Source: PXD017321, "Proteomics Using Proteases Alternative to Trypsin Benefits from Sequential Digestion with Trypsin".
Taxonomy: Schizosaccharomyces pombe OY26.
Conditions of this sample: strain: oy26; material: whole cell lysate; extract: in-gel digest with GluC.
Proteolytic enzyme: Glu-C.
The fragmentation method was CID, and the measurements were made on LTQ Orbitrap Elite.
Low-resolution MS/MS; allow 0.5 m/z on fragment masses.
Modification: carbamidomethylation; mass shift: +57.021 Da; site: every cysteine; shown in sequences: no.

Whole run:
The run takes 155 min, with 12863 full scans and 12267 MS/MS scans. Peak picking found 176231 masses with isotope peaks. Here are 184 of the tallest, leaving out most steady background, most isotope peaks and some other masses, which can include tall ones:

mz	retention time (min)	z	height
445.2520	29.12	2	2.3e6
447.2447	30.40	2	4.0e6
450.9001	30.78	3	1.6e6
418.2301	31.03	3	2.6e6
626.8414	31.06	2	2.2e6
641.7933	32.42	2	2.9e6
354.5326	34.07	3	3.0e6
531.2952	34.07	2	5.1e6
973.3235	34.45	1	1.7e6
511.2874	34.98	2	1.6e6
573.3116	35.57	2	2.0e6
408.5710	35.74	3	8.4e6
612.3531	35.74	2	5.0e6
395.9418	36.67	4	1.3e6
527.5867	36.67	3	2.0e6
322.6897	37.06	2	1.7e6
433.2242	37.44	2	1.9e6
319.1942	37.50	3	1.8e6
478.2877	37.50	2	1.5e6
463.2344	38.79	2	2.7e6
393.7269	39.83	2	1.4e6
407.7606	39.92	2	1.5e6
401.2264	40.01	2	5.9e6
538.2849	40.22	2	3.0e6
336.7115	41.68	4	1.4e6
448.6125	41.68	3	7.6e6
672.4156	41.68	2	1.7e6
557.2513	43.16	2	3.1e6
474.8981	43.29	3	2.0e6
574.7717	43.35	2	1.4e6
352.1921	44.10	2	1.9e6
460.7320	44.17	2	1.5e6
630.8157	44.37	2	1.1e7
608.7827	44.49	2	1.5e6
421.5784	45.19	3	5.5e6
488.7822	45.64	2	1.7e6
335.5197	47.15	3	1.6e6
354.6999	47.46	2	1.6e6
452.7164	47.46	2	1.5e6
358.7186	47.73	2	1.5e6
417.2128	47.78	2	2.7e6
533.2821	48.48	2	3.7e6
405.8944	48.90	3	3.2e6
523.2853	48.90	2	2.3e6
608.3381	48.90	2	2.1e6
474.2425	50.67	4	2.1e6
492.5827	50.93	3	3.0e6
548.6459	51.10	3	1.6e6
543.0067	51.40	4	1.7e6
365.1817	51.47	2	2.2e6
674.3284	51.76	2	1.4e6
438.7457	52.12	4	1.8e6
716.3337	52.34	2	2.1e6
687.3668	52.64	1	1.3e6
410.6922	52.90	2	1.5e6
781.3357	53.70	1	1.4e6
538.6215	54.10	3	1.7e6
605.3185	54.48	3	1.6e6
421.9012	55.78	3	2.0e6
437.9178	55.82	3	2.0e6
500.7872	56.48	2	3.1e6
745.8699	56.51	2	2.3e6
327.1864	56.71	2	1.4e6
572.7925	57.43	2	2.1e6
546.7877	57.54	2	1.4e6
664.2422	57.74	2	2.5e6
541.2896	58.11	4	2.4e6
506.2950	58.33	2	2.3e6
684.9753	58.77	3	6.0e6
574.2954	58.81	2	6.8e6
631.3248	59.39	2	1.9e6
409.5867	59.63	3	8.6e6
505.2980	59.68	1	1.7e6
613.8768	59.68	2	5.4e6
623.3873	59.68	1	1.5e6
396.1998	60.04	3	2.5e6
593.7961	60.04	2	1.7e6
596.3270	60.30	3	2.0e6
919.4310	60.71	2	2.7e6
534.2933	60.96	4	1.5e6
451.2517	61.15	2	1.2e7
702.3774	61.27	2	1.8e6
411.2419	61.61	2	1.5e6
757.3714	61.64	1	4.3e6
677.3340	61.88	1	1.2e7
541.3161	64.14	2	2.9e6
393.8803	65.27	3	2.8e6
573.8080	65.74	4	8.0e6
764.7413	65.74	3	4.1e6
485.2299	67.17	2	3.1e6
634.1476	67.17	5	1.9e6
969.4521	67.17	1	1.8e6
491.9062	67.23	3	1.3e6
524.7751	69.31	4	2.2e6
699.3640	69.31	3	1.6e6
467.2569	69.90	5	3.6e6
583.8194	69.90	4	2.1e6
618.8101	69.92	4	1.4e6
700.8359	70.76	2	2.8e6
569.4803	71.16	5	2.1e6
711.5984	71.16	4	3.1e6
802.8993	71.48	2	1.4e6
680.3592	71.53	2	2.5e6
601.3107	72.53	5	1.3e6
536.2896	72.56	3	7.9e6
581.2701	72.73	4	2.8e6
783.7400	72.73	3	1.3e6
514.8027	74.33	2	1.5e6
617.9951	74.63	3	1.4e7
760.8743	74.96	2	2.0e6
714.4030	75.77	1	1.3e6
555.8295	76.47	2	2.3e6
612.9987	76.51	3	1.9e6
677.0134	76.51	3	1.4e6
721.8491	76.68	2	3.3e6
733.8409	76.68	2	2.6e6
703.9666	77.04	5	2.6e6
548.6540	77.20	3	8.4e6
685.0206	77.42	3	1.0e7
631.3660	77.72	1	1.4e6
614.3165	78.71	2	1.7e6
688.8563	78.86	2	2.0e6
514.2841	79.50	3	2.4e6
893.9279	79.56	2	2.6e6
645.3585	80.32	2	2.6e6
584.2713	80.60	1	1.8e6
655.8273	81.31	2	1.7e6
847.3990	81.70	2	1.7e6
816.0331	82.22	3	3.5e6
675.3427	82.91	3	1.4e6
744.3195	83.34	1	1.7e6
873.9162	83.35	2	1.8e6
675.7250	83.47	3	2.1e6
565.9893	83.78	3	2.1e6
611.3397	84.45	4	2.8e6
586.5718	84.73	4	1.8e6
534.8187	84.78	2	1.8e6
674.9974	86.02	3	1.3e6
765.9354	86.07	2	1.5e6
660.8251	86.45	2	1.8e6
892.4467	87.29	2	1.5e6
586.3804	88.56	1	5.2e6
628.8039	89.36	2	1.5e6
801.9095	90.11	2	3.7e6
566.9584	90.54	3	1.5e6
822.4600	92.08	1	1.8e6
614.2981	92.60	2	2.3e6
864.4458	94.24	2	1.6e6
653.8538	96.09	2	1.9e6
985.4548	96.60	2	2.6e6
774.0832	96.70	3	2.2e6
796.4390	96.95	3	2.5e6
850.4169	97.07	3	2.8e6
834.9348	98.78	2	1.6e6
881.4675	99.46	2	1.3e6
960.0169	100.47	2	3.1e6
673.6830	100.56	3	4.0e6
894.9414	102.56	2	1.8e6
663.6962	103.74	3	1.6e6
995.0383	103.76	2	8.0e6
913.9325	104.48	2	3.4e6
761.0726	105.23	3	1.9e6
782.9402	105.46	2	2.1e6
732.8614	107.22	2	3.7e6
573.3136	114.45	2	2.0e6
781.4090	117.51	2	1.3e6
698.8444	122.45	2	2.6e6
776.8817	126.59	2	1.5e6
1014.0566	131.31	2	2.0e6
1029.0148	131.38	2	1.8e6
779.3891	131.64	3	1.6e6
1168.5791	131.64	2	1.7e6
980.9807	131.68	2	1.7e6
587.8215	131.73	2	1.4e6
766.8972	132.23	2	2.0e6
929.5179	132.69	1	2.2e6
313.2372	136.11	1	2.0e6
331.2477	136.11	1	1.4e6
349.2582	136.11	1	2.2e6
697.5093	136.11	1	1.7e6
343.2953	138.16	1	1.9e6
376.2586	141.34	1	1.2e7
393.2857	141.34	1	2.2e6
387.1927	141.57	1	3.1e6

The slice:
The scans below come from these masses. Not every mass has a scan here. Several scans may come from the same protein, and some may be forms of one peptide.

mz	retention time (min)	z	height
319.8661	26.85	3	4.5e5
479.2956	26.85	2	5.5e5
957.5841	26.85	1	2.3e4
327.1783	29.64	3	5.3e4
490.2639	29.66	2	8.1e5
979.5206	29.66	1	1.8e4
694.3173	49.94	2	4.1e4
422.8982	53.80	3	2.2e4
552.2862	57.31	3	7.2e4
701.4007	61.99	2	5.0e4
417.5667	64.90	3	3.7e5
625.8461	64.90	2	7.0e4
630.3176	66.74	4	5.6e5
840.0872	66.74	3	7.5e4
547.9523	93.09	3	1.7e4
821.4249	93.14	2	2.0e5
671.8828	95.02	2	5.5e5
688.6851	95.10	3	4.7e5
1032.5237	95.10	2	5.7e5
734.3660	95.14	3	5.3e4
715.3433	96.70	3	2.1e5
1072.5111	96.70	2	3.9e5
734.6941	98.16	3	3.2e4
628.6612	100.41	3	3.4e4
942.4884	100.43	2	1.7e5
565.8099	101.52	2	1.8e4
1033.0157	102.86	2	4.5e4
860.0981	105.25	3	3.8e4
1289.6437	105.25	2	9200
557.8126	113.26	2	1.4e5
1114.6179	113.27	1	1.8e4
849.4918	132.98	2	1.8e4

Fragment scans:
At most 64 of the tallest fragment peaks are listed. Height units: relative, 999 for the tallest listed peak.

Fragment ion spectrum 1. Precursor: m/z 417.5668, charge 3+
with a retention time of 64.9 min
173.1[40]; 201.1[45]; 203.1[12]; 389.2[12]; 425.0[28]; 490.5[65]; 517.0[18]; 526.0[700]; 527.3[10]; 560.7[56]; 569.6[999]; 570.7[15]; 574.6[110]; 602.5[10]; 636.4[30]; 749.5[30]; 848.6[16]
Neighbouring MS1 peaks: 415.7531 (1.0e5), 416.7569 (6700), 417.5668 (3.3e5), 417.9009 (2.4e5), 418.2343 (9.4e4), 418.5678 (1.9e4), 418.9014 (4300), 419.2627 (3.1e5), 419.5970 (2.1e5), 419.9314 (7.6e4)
Ion assignments:
| m/z | ion |
|---|---|
| 636.4 | y(5) |
| 749.5 | y(6) +L |
| 848.6 | y(7) +V |
| 425.0 | y(7)++ |
| 490.5 | y(8)++ +M |
| 526.0 | y(9)++ +A |
| 569.6 | y(10)++ +S |
| 201.1 | b(2) +IS |
| 173.1 | a(2) |
Interpretation: ISAMVLTKMKE - 99%

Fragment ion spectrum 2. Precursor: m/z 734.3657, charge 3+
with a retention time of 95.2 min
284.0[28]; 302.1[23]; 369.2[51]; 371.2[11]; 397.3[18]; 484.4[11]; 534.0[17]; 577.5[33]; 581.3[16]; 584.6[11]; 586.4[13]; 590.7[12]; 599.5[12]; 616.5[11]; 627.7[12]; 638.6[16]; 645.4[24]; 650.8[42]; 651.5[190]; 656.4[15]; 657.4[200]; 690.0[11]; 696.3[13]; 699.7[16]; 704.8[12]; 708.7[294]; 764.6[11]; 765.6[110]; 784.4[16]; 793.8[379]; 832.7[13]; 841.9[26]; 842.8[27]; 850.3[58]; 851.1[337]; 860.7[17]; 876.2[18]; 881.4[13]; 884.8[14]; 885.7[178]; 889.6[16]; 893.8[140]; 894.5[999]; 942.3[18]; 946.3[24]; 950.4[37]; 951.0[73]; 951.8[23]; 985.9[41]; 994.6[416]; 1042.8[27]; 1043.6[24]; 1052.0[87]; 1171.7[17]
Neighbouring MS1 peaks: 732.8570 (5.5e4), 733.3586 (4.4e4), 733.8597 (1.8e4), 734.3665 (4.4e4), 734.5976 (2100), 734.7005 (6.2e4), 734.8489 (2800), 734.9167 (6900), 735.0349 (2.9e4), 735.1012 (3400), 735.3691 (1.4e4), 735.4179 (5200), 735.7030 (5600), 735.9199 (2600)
Ion assignments:
| m/z | ion |
|---|---|
| 577.5 | y(10)++ |
| 650.8 | y(11)++ +F |
| 708.7 | y(12)++ +D |
| 793.8 | y(14)++ +GI |
| 850.3 | y(15)++ +N |
| 893.8 | y(16)++ +S |
| 950.4 | y(17)++ +L |
| 302.1 | b(3) +VDS |
| 284.0 | b(3)-H2O |
| 645.4 | a(7) |
| 657.4 | y(18)-H2O+++ or y(18)-NH3+++ |
Interpretation: VDSLSNGIDFSSSITRARFE - 99%

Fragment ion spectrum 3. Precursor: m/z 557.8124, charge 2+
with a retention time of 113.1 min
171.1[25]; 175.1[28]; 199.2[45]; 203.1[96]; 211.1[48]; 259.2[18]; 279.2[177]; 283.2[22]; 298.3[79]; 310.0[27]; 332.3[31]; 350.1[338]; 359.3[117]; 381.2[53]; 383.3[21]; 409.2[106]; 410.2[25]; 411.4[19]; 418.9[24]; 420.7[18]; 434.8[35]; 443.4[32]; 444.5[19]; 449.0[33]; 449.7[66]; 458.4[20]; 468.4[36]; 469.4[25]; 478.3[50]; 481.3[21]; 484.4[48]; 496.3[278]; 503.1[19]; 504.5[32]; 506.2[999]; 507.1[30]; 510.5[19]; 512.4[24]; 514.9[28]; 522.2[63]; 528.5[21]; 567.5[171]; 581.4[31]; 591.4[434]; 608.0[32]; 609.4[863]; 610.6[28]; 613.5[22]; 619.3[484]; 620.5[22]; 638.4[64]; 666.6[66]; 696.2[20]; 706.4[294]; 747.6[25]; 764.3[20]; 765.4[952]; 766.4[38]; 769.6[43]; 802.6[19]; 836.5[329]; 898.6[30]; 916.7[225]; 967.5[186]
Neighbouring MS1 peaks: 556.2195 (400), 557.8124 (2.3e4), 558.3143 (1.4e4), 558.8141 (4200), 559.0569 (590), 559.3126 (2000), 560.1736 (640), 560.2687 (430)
Ion assignments:
| m/z | ion |
|---|---|
| 279.2 | y(2) +ME |
| 350.1 | y(3) +A |
| 506.2 | y(5) +GV |
| 619.3 | y(6) +L |
| 706.4 | y(7) +S |
| 916.7 | y(9) +PL |
| 199.2 | b(2) +VV |
| 409.2 | b(4) +PL |
| 496.3 | b(5) +S |
| 609.4 | b(6) +L |
| 666.6 | b(7) +G |
| 765.4 | b(8) +V |
| 836.5 | b(9) +A |
| 967.5 | b(10) +M |
| 898.6 | y(9)-H2O |
| 478.3 | b(5)-H2O |
| 591.4 | b(6)-H2O |
| 747.6 | b(8)-H2O |
| 171.1 | a(2) |
| 381.2 | a(4) |
| 581.4 | a(6) |
| 638.4 | a(7) |
| 410.2 | b(4) isotope |
| 507.1 | y(5) isotope |
| 620.5 | y(6) isotope |
| 766.4 | b(8) isotope |
Interpretation: VVPLSLGVAME - 99%

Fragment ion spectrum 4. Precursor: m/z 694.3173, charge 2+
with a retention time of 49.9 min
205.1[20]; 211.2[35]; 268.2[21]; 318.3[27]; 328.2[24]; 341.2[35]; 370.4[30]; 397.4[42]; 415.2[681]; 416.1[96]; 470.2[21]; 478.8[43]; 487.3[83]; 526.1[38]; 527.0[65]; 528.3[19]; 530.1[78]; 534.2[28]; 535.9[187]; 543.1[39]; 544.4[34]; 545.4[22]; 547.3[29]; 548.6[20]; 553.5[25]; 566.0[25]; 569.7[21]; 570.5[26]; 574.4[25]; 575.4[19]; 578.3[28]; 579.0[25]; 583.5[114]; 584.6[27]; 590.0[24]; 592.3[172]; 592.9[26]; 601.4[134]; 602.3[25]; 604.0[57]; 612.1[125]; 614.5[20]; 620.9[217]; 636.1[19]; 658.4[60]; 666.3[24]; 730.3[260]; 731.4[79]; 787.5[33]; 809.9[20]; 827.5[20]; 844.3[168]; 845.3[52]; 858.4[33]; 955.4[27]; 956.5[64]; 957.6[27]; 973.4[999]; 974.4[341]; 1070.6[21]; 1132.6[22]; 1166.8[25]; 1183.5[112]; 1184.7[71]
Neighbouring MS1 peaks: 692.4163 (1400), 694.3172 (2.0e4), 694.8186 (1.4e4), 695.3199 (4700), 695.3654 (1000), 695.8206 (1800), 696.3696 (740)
Ion assignments:
| m/z | ion |
|---|---|
| 205.1 | y(2) +GE |
| 318.3 | y(3) +L |
| 415.2 | y(4) +P |
| 658.4 | y(6) +NE |
| 858.4 | y(8) +AE |
| 530.1 | b(4) |
| 601.4 | b(5) +A |
| 730.3 | b(6) +E |
| 844.3 | b(7) +N |
| 973.4 | b(8) +E |
| 487.3 | b(8)++ |
| 1070.6 | b(9) +P |
| 535.9 | b(9)++ |
| 1183.5 | b(10) +L |
| 592.3 | b(10)++ |
| 620.9 | b(11)++ +G |
| 955.4 | b(8)-H2O |
| 416.1 | y(4) isotope |
| 602.3 | b(5) isotope |
| 731.4 | b(6) isotope |
| 845.3 | b(7) isotope |
| 974.4 | b(8) isotope |
| 1184.7 | b(10) isotope |
Interpretation: RVNCAENEPLGE - 99%

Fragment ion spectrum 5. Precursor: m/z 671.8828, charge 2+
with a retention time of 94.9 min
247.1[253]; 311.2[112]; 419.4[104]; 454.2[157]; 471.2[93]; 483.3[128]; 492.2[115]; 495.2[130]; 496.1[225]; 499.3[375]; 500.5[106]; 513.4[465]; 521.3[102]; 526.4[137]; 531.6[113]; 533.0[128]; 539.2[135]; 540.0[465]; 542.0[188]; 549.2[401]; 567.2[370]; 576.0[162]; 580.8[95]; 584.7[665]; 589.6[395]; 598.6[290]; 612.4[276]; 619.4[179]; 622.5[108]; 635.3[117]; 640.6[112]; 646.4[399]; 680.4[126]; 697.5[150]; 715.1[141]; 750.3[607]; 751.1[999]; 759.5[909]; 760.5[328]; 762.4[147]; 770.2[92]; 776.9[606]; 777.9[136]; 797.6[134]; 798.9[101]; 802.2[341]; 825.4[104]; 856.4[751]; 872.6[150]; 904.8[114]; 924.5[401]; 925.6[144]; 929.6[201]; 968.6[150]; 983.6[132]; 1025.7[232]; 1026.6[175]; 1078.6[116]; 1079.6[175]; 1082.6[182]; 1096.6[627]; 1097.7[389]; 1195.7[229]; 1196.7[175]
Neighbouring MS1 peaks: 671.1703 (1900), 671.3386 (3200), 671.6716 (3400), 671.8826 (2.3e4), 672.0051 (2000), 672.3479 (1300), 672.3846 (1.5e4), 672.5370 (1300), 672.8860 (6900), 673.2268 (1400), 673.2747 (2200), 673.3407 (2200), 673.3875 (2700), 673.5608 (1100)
Ion assignments:
| m/z | ion |
|---|---|
| 247.1 | y(2) +VE |
| 646.4 | y(6) |
| 759.5 | y(7) +L |
| 872.6 | y(8) +I |
| 929.6 | y(9) +G |
| 471.2 | b(5) |
| 697.5 | b(7) +IL |
| 825.4 | b(8) +K |
| 924.5 | b(9) +V |
| 1025.7 | b(10) +T |
| 1096.6 | b(11) +A |
| 1195.7 | b(12) +V |
| 454.2 | b(5)-NH3 |
| 680.4 | b(7)-NH3 |
| 1078.6 | b(11)-H2O |
| 1079.6 | b(11)-NH3 |
| 513.4 | b(10)++ or y(10)-H2O++ |
| 760.5 | y(7) isotope |
| 925.6 | b(9) isotope |
| 1097.7 | b(11) isotope |
| 1196.7 | b(12) isotope |
Interpretation: LDANGILKVTAVE - 99%

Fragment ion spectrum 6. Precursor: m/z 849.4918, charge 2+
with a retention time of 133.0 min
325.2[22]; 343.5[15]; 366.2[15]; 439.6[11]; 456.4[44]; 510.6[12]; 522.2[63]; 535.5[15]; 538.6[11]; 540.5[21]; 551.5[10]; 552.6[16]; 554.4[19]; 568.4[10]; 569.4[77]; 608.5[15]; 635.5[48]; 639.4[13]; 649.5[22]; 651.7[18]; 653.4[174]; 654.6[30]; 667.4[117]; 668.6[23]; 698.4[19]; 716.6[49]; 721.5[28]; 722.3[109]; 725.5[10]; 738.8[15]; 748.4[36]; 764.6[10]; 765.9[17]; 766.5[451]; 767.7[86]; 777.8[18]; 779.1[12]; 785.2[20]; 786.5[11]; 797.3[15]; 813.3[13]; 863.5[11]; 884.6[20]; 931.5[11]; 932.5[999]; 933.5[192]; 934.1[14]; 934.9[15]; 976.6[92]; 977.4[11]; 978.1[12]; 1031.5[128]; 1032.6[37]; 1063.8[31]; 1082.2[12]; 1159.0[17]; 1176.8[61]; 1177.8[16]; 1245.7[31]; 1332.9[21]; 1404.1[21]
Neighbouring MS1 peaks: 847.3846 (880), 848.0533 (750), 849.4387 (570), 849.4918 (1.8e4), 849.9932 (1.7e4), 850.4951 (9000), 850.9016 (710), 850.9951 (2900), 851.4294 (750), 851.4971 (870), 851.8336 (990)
Ion assignments:
| m/z | ion |
|---|---|
| 522.2 | y(5) |
| 635.5 | y(6) +L |
| 722.3 | y(7) +S |
| 932.5 | y(9) +PL |
| 1031.5 | y(10) +V |
| 1245.7 | y(12) +DV |
| 667.4 | b(6) |
| 766.5 | b(7) +V |
| 976.6 | b(9) +PL |
| 1063.8 | b(10) +S |
| 1176.8 | b(11) +L |
| 1332.9 | b(13) +GV |
| 1404.1 | b(14) +A |
| 649.5 | b(6)-H2O |
| 748.4 | b(7)-H2O |
| 540.5 | a(5) |
| 668.6 | b(6) isotope |
| 767.7 | b(7) isotope |
| 933.5 | y(9) isotope |
| 977.4 | b(9) isotope |
| 1032.6 | y(10) isotope |
| 1177.8 | b(11) isotope |
Interpretation: LLLLDVVPLSLGVAM(ox)E - 99%

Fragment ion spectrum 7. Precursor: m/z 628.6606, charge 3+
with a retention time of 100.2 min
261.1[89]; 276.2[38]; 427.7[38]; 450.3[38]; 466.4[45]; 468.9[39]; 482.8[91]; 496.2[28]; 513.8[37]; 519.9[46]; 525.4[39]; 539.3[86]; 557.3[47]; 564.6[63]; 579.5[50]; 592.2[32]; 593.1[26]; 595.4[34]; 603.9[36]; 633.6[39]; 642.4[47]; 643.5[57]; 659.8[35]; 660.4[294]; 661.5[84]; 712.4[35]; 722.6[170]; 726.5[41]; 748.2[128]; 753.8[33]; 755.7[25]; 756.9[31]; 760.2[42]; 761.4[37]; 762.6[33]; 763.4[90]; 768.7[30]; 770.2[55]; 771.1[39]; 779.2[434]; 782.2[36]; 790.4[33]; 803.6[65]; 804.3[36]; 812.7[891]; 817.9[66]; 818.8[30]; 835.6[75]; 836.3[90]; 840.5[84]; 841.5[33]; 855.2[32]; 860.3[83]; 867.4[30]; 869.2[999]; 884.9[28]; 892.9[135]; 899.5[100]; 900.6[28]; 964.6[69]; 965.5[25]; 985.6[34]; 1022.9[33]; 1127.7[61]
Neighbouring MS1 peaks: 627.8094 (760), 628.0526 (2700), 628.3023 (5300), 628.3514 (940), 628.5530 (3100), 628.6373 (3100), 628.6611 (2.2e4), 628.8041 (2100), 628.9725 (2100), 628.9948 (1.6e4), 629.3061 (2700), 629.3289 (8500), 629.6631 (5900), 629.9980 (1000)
Ion assignments:
| m/z | ion |
|---|---|
| 261.1 | y(2) +LE |
| 899.5 | y(8) |
| 450.3 | y(8)++ |
| 1127.7 | y(10) +PM |
| 276.2 | b(2) +FQ |
| 660.4 | b(6) |
| 985.6 | b(9) +PPM |
| 712.4 | b(13)++ |
| 748.2 | b(14)++ +A |
| 812.7 | b(15)++ +E |
| 642.4 | b(6)-H2O |
| 860.3 | b(16)-H2O++ or y(16)-H2O++ |
| 869.2 | y(16)++ or b(16)++ |
| 661.5 | b(6) isotope |
| 900.6 | y(8) isotope |
Interpretation: FQLTGIPPMPRGQAELE - 99%

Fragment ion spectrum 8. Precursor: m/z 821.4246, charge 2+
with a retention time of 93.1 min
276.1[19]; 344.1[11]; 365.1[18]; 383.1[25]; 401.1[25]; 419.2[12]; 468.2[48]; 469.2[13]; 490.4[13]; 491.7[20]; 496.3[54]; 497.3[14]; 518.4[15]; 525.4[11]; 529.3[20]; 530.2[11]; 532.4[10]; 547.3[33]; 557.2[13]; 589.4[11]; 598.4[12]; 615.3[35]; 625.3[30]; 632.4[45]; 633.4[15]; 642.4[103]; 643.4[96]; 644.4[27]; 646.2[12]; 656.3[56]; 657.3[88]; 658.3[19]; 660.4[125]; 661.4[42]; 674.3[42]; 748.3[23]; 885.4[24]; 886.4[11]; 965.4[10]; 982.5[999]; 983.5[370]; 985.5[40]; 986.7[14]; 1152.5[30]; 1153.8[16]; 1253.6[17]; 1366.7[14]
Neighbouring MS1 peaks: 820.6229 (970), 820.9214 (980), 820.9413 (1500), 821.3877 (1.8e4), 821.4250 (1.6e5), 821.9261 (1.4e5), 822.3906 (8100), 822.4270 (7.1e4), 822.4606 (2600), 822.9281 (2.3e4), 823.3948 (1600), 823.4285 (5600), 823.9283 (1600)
Against scan 7, the neutral mass is about 242.13 Da lighter. The peaks in common include scan 7's b(6) and b(9). Shifted by that mass: that scan's y(8) to 657.3 (y(6) here), y(10) to 885.4 (y(8) here).
Ion assignments:
| m/z | ion |
|---|---|
| 657.3 | y(6) |
| 885.4 | y(8) +PM |
| 982.5 | y(9) +P |
| 1152.5 | y(11) +GI |
| 547.3 | b(5) |
| 660.4 | b(6) +I |
| 985.5 | b(9) +PPM |
| 642.4 | b(6)-H2O |
| 632.4 | a(6) |
| 658.3 | y(6) isotope |
| 661.4 | b(6) isotope |
| 886.4 | y(8) isotope |
| 983.5 | y(9) isotope |
Interpretation: FQLTGIPPMPRGQAE - 99%

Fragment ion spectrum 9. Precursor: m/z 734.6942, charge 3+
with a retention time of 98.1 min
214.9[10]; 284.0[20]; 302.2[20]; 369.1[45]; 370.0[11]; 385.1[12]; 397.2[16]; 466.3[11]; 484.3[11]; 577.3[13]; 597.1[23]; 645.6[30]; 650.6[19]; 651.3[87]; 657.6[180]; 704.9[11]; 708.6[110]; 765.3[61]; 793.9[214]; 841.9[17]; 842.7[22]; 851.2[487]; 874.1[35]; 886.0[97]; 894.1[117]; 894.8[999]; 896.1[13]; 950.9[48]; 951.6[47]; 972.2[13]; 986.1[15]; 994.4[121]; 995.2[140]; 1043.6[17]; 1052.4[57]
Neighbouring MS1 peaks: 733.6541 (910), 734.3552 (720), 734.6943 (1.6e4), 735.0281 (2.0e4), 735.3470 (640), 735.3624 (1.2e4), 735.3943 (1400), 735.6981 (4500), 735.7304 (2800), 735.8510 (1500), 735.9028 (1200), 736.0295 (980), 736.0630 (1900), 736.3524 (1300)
Ion assignments:
| m/z | ion |
|---|---|
| 651.3 | y(11)++ |
| 708.6 | y(12)++ +D |
| 765.3 | y(13)++ +I |
| 793.9 | y(14)++ +G |
| 851.2 | y(15)++ +N(deam) |
| 894.8 | y(16)++ +S |
| 950.9 | y(17)++ +L |
| 994.4 | y(18)++ +S |
| 1052.4 | y(19)++ +D |
| 302.2 | b(3) +VDS |
| 657.6 | y(18)-H2O+++ |
| 284.0 | b(3)-H2O |
Interpretation: VDSLSN(deam)GIDFSSSITRARFE - 30%

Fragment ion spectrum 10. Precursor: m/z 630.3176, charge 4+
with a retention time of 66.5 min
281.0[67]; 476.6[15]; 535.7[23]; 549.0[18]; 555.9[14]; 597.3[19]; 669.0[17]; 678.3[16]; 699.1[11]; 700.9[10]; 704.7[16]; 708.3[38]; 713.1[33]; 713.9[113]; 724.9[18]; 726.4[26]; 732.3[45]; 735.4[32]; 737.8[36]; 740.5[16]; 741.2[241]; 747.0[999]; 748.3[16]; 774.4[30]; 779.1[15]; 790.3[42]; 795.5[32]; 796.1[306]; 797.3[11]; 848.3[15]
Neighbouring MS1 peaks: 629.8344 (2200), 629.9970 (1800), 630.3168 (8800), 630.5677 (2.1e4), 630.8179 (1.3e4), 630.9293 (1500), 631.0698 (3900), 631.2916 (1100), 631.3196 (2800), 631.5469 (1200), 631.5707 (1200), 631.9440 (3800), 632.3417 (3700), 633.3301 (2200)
Ion assignments:
| m/z | ion |
|---|---|
| 281.0 | y(2) +FD |
| 747.0 | b(21)+++ |
| 796.1 | b(22)+++ +F |
| 741.2 | b(21)-NH3+++ or b(21)-H2O+++ |
Interpretation: TERLVGDAAKNQAAMNPRNTVFD - 90%

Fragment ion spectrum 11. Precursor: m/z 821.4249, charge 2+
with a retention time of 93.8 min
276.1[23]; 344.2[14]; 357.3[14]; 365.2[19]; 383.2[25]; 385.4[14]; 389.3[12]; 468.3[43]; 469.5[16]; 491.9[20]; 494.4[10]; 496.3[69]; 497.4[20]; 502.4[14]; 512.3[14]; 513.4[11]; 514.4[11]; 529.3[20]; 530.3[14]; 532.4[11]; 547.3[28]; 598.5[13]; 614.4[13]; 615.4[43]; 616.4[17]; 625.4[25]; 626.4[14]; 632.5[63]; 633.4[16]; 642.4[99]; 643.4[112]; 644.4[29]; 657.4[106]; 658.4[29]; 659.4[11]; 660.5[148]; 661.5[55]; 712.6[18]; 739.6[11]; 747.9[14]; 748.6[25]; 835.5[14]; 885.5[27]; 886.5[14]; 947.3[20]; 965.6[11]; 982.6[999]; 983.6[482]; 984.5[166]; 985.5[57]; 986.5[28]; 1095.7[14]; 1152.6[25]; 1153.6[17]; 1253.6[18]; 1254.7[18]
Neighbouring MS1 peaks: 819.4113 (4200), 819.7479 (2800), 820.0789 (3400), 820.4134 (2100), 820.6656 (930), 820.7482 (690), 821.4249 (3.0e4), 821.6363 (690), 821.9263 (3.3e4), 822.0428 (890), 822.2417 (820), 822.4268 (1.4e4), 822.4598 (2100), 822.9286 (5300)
Same precursor as scan 8. Shared peaks include that scan's b(5), b(6), b(9), y(6), y(8), y(9) and y(11).
Ion assignments:
| m/z | ion |
|---|---|
| 657.4 | y(6) |
| 885.5 | y(8) +PM |
| 982.6 | y(9) +P |
| 491.9 | y(9)++ |
| 1152.6 | y(11) +GI |
| 276.1 | b(2) +FQ |
| 547.3 | b(5) +LTG |
| 660.5 | b(6) +I |
| 985.5 | b(9) +PPM |
| 642.4 | b(6)-H2O |
| 643.4 | b(6)-NH3 |
| 632.5 | a(6) |
| 644.4 | b(6)-NH3 isotope |
| 658.4 | y(6) isotope |
| 661.5 | b(6) isotope |
| 886.5 | y(8) isotope |
| 983.6 | y(9) isotope |
| 986.5 | b(9) isotope |
| 1153.6 | y(11) isotope |
Interpretation: FQLTGIPPMPRGQAE - 99%

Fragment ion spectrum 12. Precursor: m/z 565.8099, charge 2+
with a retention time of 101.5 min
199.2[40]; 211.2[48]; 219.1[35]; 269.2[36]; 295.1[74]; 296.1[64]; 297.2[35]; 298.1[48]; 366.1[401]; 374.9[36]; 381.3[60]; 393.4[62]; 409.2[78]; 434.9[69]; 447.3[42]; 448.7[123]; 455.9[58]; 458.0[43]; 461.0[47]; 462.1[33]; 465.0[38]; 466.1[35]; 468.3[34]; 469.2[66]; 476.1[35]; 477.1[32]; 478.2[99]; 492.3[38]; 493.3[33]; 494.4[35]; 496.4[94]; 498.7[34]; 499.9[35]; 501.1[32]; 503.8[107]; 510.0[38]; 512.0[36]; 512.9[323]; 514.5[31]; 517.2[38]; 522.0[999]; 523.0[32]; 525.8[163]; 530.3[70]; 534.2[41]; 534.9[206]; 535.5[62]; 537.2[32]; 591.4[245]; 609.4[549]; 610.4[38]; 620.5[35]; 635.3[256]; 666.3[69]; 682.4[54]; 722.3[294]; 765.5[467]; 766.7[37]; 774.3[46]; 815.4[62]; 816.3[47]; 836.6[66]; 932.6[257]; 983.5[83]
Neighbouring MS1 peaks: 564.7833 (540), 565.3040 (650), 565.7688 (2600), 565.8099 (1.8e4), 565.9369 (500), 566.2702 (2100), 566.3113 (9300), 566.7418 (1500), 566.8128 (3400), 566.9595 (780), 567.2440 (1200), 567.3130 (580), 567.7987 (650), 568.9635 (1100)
Relative to scan 3, this peptide measures about 15.99 Da heavier. Shared peaks include scan 3's b(2), b(4), b(5), b(6), b(8) and b(9). Shifted by that mass: that scan's b(10) to 983.5, y(2) to 295.1, y(3) to 366.1, y(5) to 522.0, y(6) to 635.3.
Ion assignments:
| m/z | ion |
|---|---|
| 295.1 | y(2) +M(ox)E |
| 366.1 | y(3) +A |
| 522.0 | y(5) +GV |
| 635.3 | y(6) +L |
| 722.3 | y(7) +S |
| 932.6 | y(9) +PL |
| 199.2 | b(2) +VV |
| 409.2 | b(4) +PL |
| 496.4 | b(5) +S |
| 609.4 | b(6) +L |
| 765.5 | b(8) +GV |
| 836.6 | b(9) +A |
| 983.5 | b(10) +M(ox) |
| 447.3 | y(4)-H2O |
| 478.2 | b(5)-H2O |
| 591.4 | b(6)-H2O |
| 381.3 | a(4) |
| 468.3 | a(5) |
| 523.0 | y(5) isotope |
| 610.4 | b(6) isotope |
Interpretation: VVPLSLGVAM(ox)E - 99%

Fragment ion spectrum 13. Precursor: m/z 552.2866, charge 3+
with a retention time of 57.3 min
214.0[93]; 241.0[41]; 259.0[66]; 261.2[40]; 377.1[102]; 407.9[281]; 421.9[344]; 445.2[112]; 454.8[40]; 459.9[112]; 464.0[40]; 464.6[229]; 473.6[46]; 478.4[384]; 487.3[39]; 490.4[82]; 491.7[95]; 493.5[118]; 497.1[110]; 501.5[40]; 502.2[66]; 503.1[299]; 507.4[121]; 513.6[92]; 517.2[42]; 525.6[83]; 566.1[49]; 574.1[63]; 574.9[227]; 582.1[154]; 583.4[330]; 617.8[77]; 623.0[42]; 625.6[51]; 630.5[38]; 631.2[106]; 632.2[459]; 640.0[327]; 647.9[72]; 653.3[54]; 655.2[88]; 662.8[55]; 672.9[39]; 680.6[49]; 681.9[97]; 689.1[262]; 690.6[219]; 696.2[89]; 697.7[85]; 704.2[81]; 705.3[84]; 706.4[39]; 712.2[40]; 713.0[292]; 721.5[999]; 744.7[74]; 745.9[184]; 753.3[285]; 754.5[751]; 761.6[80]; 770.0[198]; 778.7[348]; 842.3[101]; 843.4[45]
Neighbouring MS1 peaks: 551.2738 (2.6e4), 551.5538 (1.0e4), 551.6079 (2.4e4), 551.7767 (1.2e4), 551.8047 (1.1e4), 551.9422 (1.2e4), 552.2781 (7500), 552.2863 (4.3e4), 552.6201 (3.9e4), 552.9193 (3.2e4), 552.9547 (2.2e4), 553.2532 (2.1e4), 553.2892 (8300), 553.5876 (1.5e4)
Ion assignments:
| m/z | ion |
|---|---|
| 583.4 | y(10)++ |
| 640.0 | y(11)++ +L |
| 721.5 | y(12)++ +Y |
| 778.7 | y(13)++ +N |
| 214.0 | b(2) +VN |
| 377.1 | b(3) +Y |
| 655.2 | b(11)++ |
| 690.6 | b(12)++ +A |
| 754.5 | b(13)++ +Q |
| 705.3 | y(6)-H2O |
| 490.4 | b(4) or y(8)++ |
| 706.4 | y(6)-H2O isotope |
Interpretation: VNYLGEKKQFTAQE - 95%

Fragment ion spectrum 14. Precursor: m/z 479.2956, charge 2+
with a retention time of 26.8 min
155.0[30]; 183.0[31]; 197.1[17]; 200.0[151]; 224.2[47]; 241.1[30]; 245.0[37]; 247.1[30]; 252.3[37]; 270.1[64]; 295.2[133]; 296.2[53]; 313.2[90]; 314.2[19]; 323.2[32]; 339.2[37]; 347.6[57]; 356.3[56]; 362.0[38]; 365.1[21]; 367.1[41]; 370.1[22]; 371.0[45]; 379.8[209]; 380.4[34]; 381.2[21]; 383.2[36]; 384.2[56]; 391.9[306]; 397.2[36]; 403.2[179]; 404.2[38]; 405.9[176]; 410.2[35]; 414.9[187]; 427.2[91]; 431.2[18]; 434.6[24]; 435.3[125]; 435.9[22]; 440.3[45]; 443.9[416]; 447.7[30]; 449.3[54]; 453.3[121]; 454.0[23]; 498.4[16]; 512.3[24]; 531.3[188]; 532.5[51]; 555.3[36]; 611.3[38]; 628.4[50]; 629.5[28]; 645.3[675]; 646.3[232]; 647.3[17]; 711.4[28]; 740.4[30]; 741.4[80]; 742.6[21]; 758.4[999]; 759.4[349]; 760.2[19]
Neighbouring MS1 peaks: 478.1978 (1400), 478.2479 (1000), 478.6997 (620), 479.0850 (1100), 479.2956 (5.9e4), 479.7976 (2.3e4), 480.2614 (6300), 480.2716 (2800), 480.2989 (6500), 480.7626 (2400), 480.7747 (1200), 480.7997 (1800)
Ion assignments:
| m/z | ion |
|---|---|
| 247.1 | y(2) +VE |
| 403.2 | y(3) +R |
| 531.3 | y(4) +K |
| 645.3 | y(5) +N |
| 758.4 | y(6) +L |
| 379.8 | y(6)++ |
| 443.9 | y(7)++ +K |
| 200.0 | b(2) +AK |
| 313.2 | b(3) +L |
| 427.2 | b(4) +N |
| 555.3 | b(5) +K |
| 711.4 | b(6) +R |
| 405.9 | b(7)++ +V |
| 740.4 | y(6)-H2O |
| 741.4 | y(6)-NH3 |
| 183.0 | b(2)-NH3 |
| 295.2 | b(3)-H2O |
| 410.2 | b(4)-NH3 |
| 404.2 | y(3) isotope |
| 532.5 | y(4) isotope |
| 646.3 | y(5) isotope |
| 759.4 | y(6) isotope |
Interpretation: AKLNKRVE - 99%

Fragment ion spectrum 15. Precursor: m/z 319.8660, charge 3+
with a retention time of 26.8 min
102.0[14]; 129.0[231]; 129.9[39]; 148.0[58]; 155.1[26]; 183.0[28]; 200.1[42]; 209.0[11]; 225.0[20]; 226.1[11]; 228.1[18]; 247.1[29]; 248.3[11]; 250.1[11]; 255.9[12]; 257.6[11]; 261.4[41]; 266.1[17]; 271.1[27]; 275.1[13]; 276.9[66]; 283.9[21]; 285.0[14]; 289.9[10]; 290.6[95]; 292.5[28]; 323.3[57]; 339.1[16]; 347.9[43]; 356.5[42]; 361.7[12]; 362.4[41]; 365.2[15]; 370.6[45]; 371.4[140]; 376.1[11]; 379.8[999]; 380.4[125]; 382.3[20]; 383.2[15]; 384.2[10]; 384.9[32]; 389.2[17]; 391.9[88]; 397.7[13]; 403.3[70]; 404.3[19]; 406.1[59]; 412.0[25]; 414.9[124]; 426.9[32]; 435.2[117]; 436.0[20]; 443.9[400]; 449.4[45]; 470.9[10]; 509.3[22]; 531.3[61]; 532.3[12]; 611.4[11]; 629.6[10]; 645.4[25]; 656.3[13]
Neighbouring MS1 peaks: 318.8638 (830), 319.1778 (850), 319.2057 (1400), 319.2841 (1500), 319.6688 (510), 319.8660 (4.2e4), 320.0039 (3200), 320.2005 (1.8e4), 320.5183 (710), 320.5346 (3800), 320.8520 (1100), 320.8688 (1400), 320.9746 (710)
Same neutral mass as scan 14, at another charge and at about the same time. Shared peaks include that scan's b(2), y(2), y(3), y(4), y(5), y(6)++ and y(7)++.
Ion assignments:
| m/z | ion |
|---|---|
| 148.0 | y(1) +E |
| 247.1 | y(2) +V |
| 403.3 | y(3) +R |
| 531.3 | y(4) +K |
| 645.4 | y(5) +N |
| 323.3 | y(5)++ |
| 379.8 | y(6)++ +L |
| 443.9 | y(7)++ +K |
| 200.1 | b(2) +AK |
| 183.0 | b(2)-NH3 |
| 435.2 | y(7)-NH3++ or y(7)-H2O++ |
| 404.3 | y(3) isotope |
| 532.3 | y(4) isotope |
Interpretation: AKLNKRVE - 99%

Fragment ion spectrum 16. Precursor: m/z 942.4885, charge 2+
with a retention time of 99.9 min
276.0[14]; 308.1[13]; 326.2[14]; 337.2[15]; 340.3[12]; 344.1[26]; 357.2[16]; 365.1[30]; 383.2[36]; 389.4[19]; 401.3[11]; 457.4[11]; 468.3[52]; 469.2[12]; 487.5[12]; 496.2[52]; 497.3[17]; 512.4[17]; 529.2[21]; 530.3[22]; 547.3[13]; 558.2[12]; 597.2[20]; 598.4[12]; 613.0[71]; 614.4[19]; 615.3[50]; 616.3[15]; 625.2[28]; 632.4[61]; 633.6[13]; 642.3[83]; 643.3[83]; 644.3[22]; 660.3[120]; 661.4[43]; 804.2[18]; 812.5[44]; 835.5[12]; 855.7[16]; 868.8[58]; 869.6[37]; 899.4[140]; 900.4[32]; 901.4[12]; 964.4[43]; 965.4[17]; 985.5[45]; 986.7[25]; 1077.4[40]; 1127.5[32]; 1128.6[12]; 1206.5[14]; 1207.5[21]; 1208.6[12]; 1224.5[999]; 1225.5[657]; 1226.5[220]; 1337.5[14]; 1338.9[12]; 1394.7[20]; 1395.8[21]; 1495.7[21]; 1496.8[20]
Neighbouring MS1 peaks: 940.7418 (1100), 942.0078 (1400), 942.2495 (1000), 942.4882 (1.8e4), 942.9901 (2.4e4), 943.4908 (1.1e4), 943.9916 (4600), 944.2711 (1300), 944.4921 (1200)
Same neutral mass as scan 7, at another charge and at about the same time. Recurring here: that scan's b(6), b(9), b(15)++, y(8) and y(10).
Ion assignments:
| m/z | ion |
|---|---|
| 899.4 | y(8) |
| 1127.5 | y(10) +PM |
| 1224.5 | y(11) +P |
| 613.0 | y(11)++ |
| 1495.7 | y(14) +TGI |
| 660.3 | b(6) |
| 985.5 | b(9) +PPM |
| 812.5 | b(15)++ |
| 1207.5 | y(11)-NH3 |
| 529.2 | b(5)-H2O |
| 530.3 | b(5)-NH3 |
| 642.3 | b(6)-H2O |
| 632.4 | a(6) |
| 661.4 | b(6) isotope |
| 900.4 | y(8) isotope |
| 986.7 | b(9) isotope |
| 1128.6 | y(10) isotope |
| 1208.6 | y(11)-NH3 isotope |
| 1225.5 | y(11) isotope |
| 1496.8 | y(14) isotope |
Interpretation: FQLTGIPPMPRGQAELE - 99%

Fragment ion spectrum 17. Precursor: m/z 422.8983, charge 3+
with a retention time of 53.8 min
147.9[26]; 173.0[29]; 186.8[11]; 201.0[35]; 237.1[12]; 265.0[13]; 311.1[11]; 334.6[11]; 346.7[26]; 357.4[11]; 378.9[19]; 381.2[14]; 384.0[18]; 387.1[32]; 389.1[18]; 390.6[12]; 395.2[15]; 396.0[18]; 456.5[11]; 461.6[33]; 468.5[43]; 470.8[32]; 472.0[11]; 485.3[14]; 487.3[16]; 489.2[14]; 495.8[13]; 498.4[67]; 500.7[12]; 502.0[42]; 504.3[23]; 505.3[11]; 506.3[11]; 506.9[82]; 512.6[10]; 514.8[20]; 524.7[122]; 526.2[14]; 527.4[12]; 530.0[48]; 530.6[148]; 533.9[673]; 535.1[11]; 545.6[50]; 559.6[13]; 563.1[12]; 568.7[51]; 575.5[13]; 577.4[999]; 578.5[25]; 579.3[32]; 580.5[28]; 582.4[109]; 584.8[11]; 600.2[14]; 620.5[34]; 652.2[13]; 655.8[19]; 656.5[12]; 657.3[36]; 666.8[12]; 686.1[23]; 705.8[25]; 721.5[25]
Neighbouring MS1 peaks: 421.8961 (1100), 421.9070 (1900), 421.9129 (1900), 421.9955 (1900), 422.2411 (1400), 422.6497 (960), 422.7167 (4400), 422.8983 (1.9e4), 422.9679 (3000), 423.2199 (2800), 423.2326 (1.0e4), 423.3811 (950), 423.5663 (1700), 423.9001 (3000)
Compared with scan 1, the neutral mass is about 15.99 Da heavier. Recurring here: that scan's b(2). Shifted by that mass, divided by the ion's charge: that scan's y(8)++ to 498.4, y(9)++ to 533.9, y(10)++ to 577.4.
Ion assignments:
| m/z | ion |
|---|---|
| 147.9 | y(1) +E |
| 498.4 | y(8)++ |
| 533.9 | y(9)++ +A |
| 577.4 | y(10)++ +S |
| 201.0 | b(2) +IS |
| 502.0 | b(5) +AMV |
| 524.7 | y(9)-H2O++ |
| 173.0 | a(2) |
Interpretation: ISAMVLTKM(ox)KE - 60%; else ISAM(ox)VLTKMKE - 35%

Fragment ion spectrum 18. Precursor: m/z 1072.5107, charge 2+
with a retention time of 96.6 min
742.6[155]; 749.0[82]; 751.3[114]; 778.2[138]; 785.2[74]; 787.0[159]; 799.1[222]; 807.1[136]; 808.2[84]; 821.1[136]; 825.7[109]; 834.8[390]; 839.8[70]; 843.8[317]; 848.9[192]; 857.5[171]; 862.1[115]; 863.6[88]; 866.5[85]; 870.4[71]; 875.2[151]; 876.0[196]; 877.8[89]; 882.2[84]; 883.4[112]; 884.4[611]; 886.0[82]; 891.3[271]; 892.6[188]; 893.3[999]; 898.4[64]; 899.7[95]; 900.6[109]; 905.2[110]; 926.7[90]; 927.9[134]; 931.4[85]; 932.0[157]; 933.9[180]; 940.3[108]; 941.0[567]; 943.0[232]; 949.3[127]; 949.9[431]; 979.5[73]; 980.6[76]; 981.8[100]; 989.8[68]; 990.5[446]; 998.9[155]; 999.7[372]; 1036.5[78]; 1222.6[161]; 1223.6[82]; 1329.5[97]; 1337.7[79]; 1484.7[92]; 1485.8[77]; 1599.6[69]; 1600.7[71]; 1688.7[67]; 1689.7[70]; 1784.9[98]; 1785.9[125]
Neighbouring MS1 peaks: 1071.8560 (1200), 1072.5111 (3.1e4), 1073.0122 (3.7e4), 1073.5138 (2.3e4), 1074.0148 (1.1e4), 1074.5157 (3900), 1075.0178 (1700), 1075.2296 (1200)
Ion assignments:
| m/z | ion |
|---|---|
| 1688.7 | y(16) |
| 866.5 | b(9) |
| 979.5 | b(10) +L |
| 1036.5 | b(11) +G |
| 1222.6 | b(13) +GE |
| 1337.7 | b(14) +D |
| 1484.7 | b(15) +F |
| 1599.6 | b(16) +D |
| 1784.9 | b(18) +NA |
| 893.3 | b(18)++ |
| 949.9 | b(19)++ +L |
| 1223.6 | b(13) isotope |
| 1485.8 | b(15) isotope |
| 1600.7 | b(16) isotope |
| 1689.7 | y(16) isotope |
| 1785.9 | b(18) isotope |
Interpretation: VLATAGDTHLGGEDFDNALVE - 99%

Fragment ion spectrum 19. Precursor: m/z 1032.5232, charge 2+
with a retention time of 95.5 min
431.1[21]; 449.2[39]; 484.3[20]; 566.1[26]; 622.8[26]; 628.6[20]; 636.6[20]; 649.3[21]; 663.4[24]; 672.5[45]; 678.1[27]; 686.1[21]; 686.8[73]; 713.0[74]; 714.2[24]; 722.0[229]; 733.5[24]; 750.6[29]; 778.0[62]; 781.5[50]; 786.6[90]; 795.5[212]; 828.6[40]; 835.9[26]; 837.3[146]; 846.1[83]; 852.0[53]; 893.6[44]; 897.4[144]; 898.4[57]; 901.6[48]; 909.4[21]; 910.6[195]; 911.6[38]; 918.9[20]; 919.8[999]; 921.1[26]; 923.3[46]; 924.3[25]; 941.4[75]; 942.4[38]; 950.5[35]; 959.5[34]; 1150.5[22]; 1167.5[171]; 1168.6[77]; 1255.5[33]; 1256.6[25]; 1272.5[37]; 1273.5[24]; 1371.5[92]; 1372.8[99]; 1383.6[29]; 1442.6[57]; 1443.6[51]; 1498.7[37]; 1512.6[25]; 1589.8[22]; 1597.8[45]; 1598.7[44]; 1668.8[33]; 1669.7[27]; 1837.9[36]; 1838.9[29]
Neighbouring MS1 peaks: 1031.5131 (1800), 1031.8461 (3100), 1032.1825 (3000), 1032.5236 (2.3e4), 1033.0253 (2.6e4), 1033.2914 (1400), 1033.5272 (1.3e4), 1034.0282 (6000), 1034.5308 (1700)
Ion assignments:
| m/z | ion |
|---|---|
| 566.1 | y(5) |
| 897.4 | y(8) +PSF |
| 1255.5 | y(11) +RTT |
| 1383.6 | y(13) +GA |
| 1837.9 | y(17) |
| 919.8 | y(17)++ |
| 1167.5 | b(11) |
| 1498.7 | b(14) +PSF |
| 1597.8 | b(15) +V |
| 1668.8 | b(16) +A |
| 449.2 | y(4)-H2O |
| 910.6 | y(17)-H2O++ |
| 663.4 | b(6)-H2O |
| 1150.5 | b(11)-NH3 |
| 781.5 | a(8) |
| 898.4 | y(8) isotope |
| 1168.6 | b(11) isotope |
| 1256.6 | y(11) isotope |
| 1598.7 | b(15) isotope |
| 1669.7 | b(16) isotope |
| 1838.9 | y(17) isotope |
Interpretation: IIPNDQGARTTPSFVAFTE - 99%

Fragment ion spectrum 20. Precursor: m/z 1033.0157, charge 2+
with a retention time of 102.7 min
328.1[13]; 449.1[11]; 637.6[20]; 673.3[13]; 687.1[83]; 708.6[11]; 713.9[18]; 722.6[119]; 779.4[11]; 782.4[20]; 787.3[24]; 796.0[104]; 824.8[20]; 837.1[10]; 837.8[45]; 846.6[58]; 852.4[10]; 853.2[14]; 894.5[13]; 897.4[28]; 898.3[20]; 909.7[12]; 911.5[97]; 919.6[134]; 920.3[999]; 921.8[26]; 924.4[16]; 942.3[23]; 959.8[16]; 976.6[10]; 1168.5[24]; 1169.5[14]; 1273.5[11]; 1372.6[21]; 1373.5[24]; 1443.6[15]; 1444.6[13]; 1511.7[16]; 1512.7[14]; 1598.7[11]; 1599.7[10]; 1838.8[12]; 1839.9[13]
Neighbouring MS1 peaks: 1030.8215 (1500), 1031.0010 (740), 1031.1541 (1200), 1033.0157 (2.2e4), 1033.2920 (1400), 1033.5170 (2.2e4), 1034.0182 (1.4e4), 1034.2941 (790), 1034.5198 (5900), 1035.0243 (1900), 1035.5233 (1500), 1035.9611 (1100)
Ion assignments:
| m/z | ion |
|---|---|
| 897.4 | y(8) |
| 920.3 | y(17)++ |
| 1168.5 | b(11) |
| 722.6 | b(7)-NH3 |
| 898.3 | y(8) isotope |
| 1169.5 | b(11) isotope |
Interpretation: IIPN(deam)DQGARTTPSFVAFTE - 65%; else IIPNDQ(deam)GARTTPSFVAFTE - 20%

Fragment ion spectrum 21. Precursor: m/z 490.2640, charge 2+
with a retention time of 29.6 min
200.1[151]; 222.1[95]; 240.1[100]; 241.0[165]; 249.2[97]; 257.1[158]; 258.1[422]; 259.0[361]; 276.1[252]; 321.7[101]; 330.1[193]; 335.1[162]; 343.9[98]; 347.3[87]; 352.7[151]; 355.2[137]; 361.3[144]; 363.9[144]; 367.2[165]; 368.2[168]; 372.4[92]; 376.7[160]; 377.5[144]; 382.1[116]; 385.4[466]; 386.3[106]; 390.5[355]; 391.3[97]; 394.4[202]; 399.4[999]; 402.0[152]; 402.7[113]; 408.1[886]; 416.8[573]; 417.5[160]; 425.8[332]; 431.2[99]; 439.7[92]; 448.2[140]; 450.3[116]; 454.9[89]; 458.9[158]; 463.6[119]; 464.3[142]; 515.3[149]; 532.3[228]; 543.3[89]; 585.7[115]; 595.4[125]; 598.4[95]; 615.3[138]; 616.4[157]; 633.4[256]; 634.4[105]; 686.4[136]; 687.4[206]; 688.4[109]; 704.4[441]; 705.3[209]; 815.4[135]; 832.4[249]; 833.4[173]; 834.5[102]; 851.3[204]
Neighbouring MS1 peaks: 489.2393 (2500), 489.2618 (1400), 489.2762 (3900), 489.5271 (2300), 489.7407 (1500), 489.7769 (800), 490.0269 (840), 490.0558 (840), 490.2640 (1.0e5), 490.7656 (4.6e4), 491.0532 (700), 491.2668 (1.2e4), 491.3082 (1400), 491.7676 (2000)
Ion assignments:
| m/z | ion |
|---|---|
| 276.1 | y(2) +QE |
| 448.2 | y(4) +TA |
| 851.3 | y(7) +KQF |
| 257.1 | b(2) +KK |
| 385.4 | b(3) +Q |
| 532.3 | b(4) +F |
| 633.4 | b(5) +T |
| 704.4 | b(6) +A |
| 832.4 | b(7) +Q |
| 416.8 | b(7)++ |
| 330.1 | y(3)-NH3 |
| 431.2 | y(4)-NH3 |
| 240.1 | b(2)-NH3 |
| 367.2 | b(3)-H2O |
| 368.2 | b(3)-NH3 |
| 615.3 | b(5)-H2O |
| 686.4 | b(6)-H2O |
| 687.4 | b(6)-NH3 |
| 815.4 | b(7)-NH3 |
| 386.3 | b(3) isotope |
| 634.4 | b(5) isotope |
| 688.4 | b(6)-NH3 isotope |
| 705.3 | b(6) isotope |
Interpretation: KKQFTAQE - 99%

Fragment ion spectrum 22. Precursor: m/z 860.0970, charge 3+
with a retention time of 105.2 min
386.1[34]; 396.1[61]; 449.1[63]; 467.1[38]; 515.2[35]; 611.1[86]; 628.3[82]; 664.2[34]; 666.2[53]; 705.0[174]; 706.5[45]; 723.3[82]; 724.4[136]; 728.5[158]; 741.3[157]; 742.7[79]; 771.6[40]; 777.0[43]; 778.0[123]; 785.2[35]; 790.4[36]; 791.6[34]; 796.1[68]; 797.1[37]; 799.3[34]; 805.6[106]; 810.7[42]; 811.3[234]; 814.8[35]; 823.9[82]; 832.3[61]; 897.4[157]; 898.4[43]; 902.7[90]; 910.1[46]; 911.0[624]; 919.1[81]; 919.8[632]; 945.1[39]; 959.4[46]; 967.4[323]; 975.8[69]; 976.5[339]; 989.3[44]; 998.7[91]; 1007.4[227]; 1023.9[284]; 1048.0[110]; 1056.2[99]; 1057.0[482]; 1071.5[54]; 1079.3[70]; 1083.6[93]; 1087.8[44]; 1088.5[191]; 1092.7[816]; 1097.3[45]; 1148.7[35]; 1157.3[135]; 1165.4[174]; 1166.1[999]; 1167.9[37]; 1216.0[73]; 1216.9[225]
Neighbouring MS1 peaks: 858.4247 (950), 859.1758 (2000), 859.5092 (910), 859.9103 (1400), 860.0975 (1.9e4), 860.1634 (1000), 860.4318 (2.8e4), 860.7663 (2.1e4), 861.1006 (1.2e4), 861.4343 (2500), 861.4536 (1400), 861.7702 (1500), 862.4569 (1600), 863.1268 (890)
Ion assignments:
| m/z | ion |
|---|---|
| 396.1 | y(3) +FTE |
| 467.1 | y(4) +A |
| 897.4 | y(8) |
| 919.8 | y(17)++ |
| 976.5 | y(18)++ +I |
| 1097.3 | y(20)++ +EI |
| 386.1 | b(4) |
| 515.2 | b(5) +E |
| 628.3 | b(6) +I |
| 741.3 | b(7) +I |
| 1007.4 | b(19)++ |
| 1057.0 | b(20)++ +V |
| 1165.4 | b(22)++ +AF |
| 1216.0 | b(23)++ +T |
| 449.1 | y(4)-H2O |
| 723.3 | b(7)-H2O |
| 724.4 | b(7)-NH3 |
| 1048.0 | b(20)-NH3++ or b(20)-H2O++ |
| 898.4 | y(8) isotope |
Interpretation: TANVEIIPNDQGARTTPSFVAFTE - 99%

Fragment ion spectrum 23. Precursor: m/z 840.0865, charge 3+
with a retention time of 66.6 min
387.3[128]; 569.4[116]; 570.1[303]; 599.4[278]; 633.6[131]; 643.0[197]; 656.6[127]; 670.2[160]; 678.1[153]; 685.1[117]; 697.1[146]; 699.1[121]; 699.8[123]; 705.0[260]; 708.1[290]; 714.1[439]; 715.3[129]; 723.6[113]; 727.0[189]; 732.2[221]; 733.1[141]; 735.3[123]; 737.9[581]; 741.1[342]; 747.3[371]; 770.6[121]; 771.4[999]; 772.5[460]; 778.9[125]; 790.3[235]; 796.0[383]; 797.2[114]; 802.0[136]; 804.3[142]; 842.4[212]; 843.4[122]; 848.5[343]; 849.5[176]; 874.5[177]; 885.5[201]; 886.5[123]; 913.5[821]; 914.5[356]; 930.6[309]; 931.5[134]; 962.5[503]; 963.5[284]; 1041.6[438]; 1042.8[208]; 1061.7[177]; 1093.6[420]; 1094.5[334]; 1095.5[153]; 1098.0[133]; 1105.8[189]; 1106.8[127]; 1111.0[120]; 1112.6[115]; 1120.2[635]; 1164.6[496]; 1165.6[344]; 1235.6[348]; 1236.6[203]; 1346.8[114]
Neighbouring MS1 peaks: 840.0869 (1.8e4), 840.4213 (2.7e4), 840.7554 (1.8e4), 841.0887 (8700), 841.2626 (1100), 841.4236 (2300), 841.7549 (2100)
Ion assignments:
| m/z | ion |
|---|---|
| 848.5 | y(7) |
| 962.5 | y(8) +N |
| 1093.6 | y(9) +M |
| 1164.6 | y(10) +A |
| 1235.6 | y(11) +A |
| 874.5 | y(16)++ |
| 387.3 | b(3) +TER |
| 599.4 | b(5) +LV |
| 771.4 | b(7) +GD |
| 842.4 | b(8) +A |
| 913.5 | b(9) +A |
| 1041.6 | b(10) +K |
| 678.1 | b(13)++ +NQA |
| 778.9 | b(15)++ +AM |
| 796.0 | b(22)+++ |
| 569.4 | b(11)-H2O++ |
| 633.6 | b(12)-H2O++ |
| 885.5 | a(9) |
| 772.5 | b(7) isotope |
| 843.4 | b(8) isotope |
| 849.5 | y(7) isotope |
| 914.5 | b(9) isotope |
| 963.5 | y(8) isotope |
| 1042.8 | b(10) isotope |
| 1094.5 | y(9) isotope |
| 1165.6 | y(10) isotope |
| 1236.6 | y(11) isotope |
Interpretation: TERLVGDAAKNQAAMNPRNTVFD - 99%

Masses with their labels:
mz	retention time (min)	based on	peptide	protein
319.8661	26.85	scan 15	AKLNKRVE	sks2
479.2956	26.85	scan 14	AKLNKRVE	sks2
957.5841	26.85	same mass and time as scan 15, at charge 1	AKLNKRVE	sks2
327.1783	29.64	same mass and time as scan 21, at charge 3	KKQFTAQE	sks2
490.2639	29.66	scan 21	KKQFTAQE	sks2
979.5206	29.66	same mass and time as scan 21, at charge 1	KKQFTAQE	sks2
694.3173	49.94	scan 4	RVNCAENEPLGE	sks2
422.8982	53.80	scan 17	ISAMVLTKM(ox)KE (site uncertain)	sks2
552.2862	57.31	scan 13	VNYLGEKKQFTAQE	sks2
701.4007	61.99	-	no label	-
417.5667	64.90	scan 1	ISAMVLTKMKE	sks2
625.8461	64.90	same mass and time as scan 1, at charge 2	ISAMVLTKMKE	sks2
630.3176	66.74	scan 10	TERLVGDAAKNQAAMNPRNTVFD	sks2
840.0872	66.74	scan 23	TERLVGDAAKNQAAMNPRNTVFD	sks2
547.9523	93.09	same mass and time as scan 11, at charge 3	FQLTGIPPMPRGQAE	sks2
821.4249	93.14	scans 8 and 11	FQLTGIPPMPRGQAE	sks2
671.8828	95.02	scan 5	LDANGILKVTAVE	sks2
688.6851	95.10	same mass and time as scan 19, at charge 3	IIPNDQGARTTPSFVAFTE	sks2
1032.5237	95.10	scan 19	IIPNDQGARTTPSFVAFTE	sks2
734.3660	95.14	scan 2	VDSLSNGIDFSSSITRARFE	sks2
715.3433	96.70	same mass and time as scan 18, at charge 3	VLATAGDTHLGGEDFDNALVE	sks2
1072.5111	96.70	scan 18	VLATAGDTHLGGEDFDNALVE	sks2
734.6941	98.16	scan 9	VDSLSN(deam)GIDFSSSITRARFE (only a guess)	sks2, if the peptide is right
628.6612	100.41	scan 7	FQLTGIPPMPRGQAELE	sks2
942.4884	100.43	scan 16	FQLTGIPPMPRGQAELE	sks2
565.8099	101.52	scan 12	VVPLSLGVAM(ox)E	sks2
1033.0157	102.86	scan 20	IIPN(deam)DQGARTTPSFVAFTE (site uncertain)	sks2
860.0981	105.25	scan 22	TANVEIIPNDQGARTTPSFVAFTE	sks2
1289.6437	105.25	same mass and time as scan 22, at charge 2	TANVEIIPNDQGARTTPSFVAFTE	sks2
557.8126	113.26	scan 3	VVPLSLGVAME	sks2
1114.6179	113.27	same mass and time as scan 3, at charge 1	VVPLSLGVAME	sks2
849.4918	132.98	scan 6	LLLLDVVPLSLGVAM(ox)E	sks2

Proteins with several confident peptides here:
- Scans 1, 2, 3, 4, 5, 6, 7, 8, 10, 11, 12, 13, 14, 15, 16, 17, 18, 19, 20, 21, 22 and 23: 15 peptides of Ribosome-associated molecular chaperone sks2 (sks2, Q10284). These scans cover residues 25-71, 107-131, 135-142, 221-241, 286-305, 394-409, 450-478 and 483-495 of its 613 residues. Scan 9 may belong here too.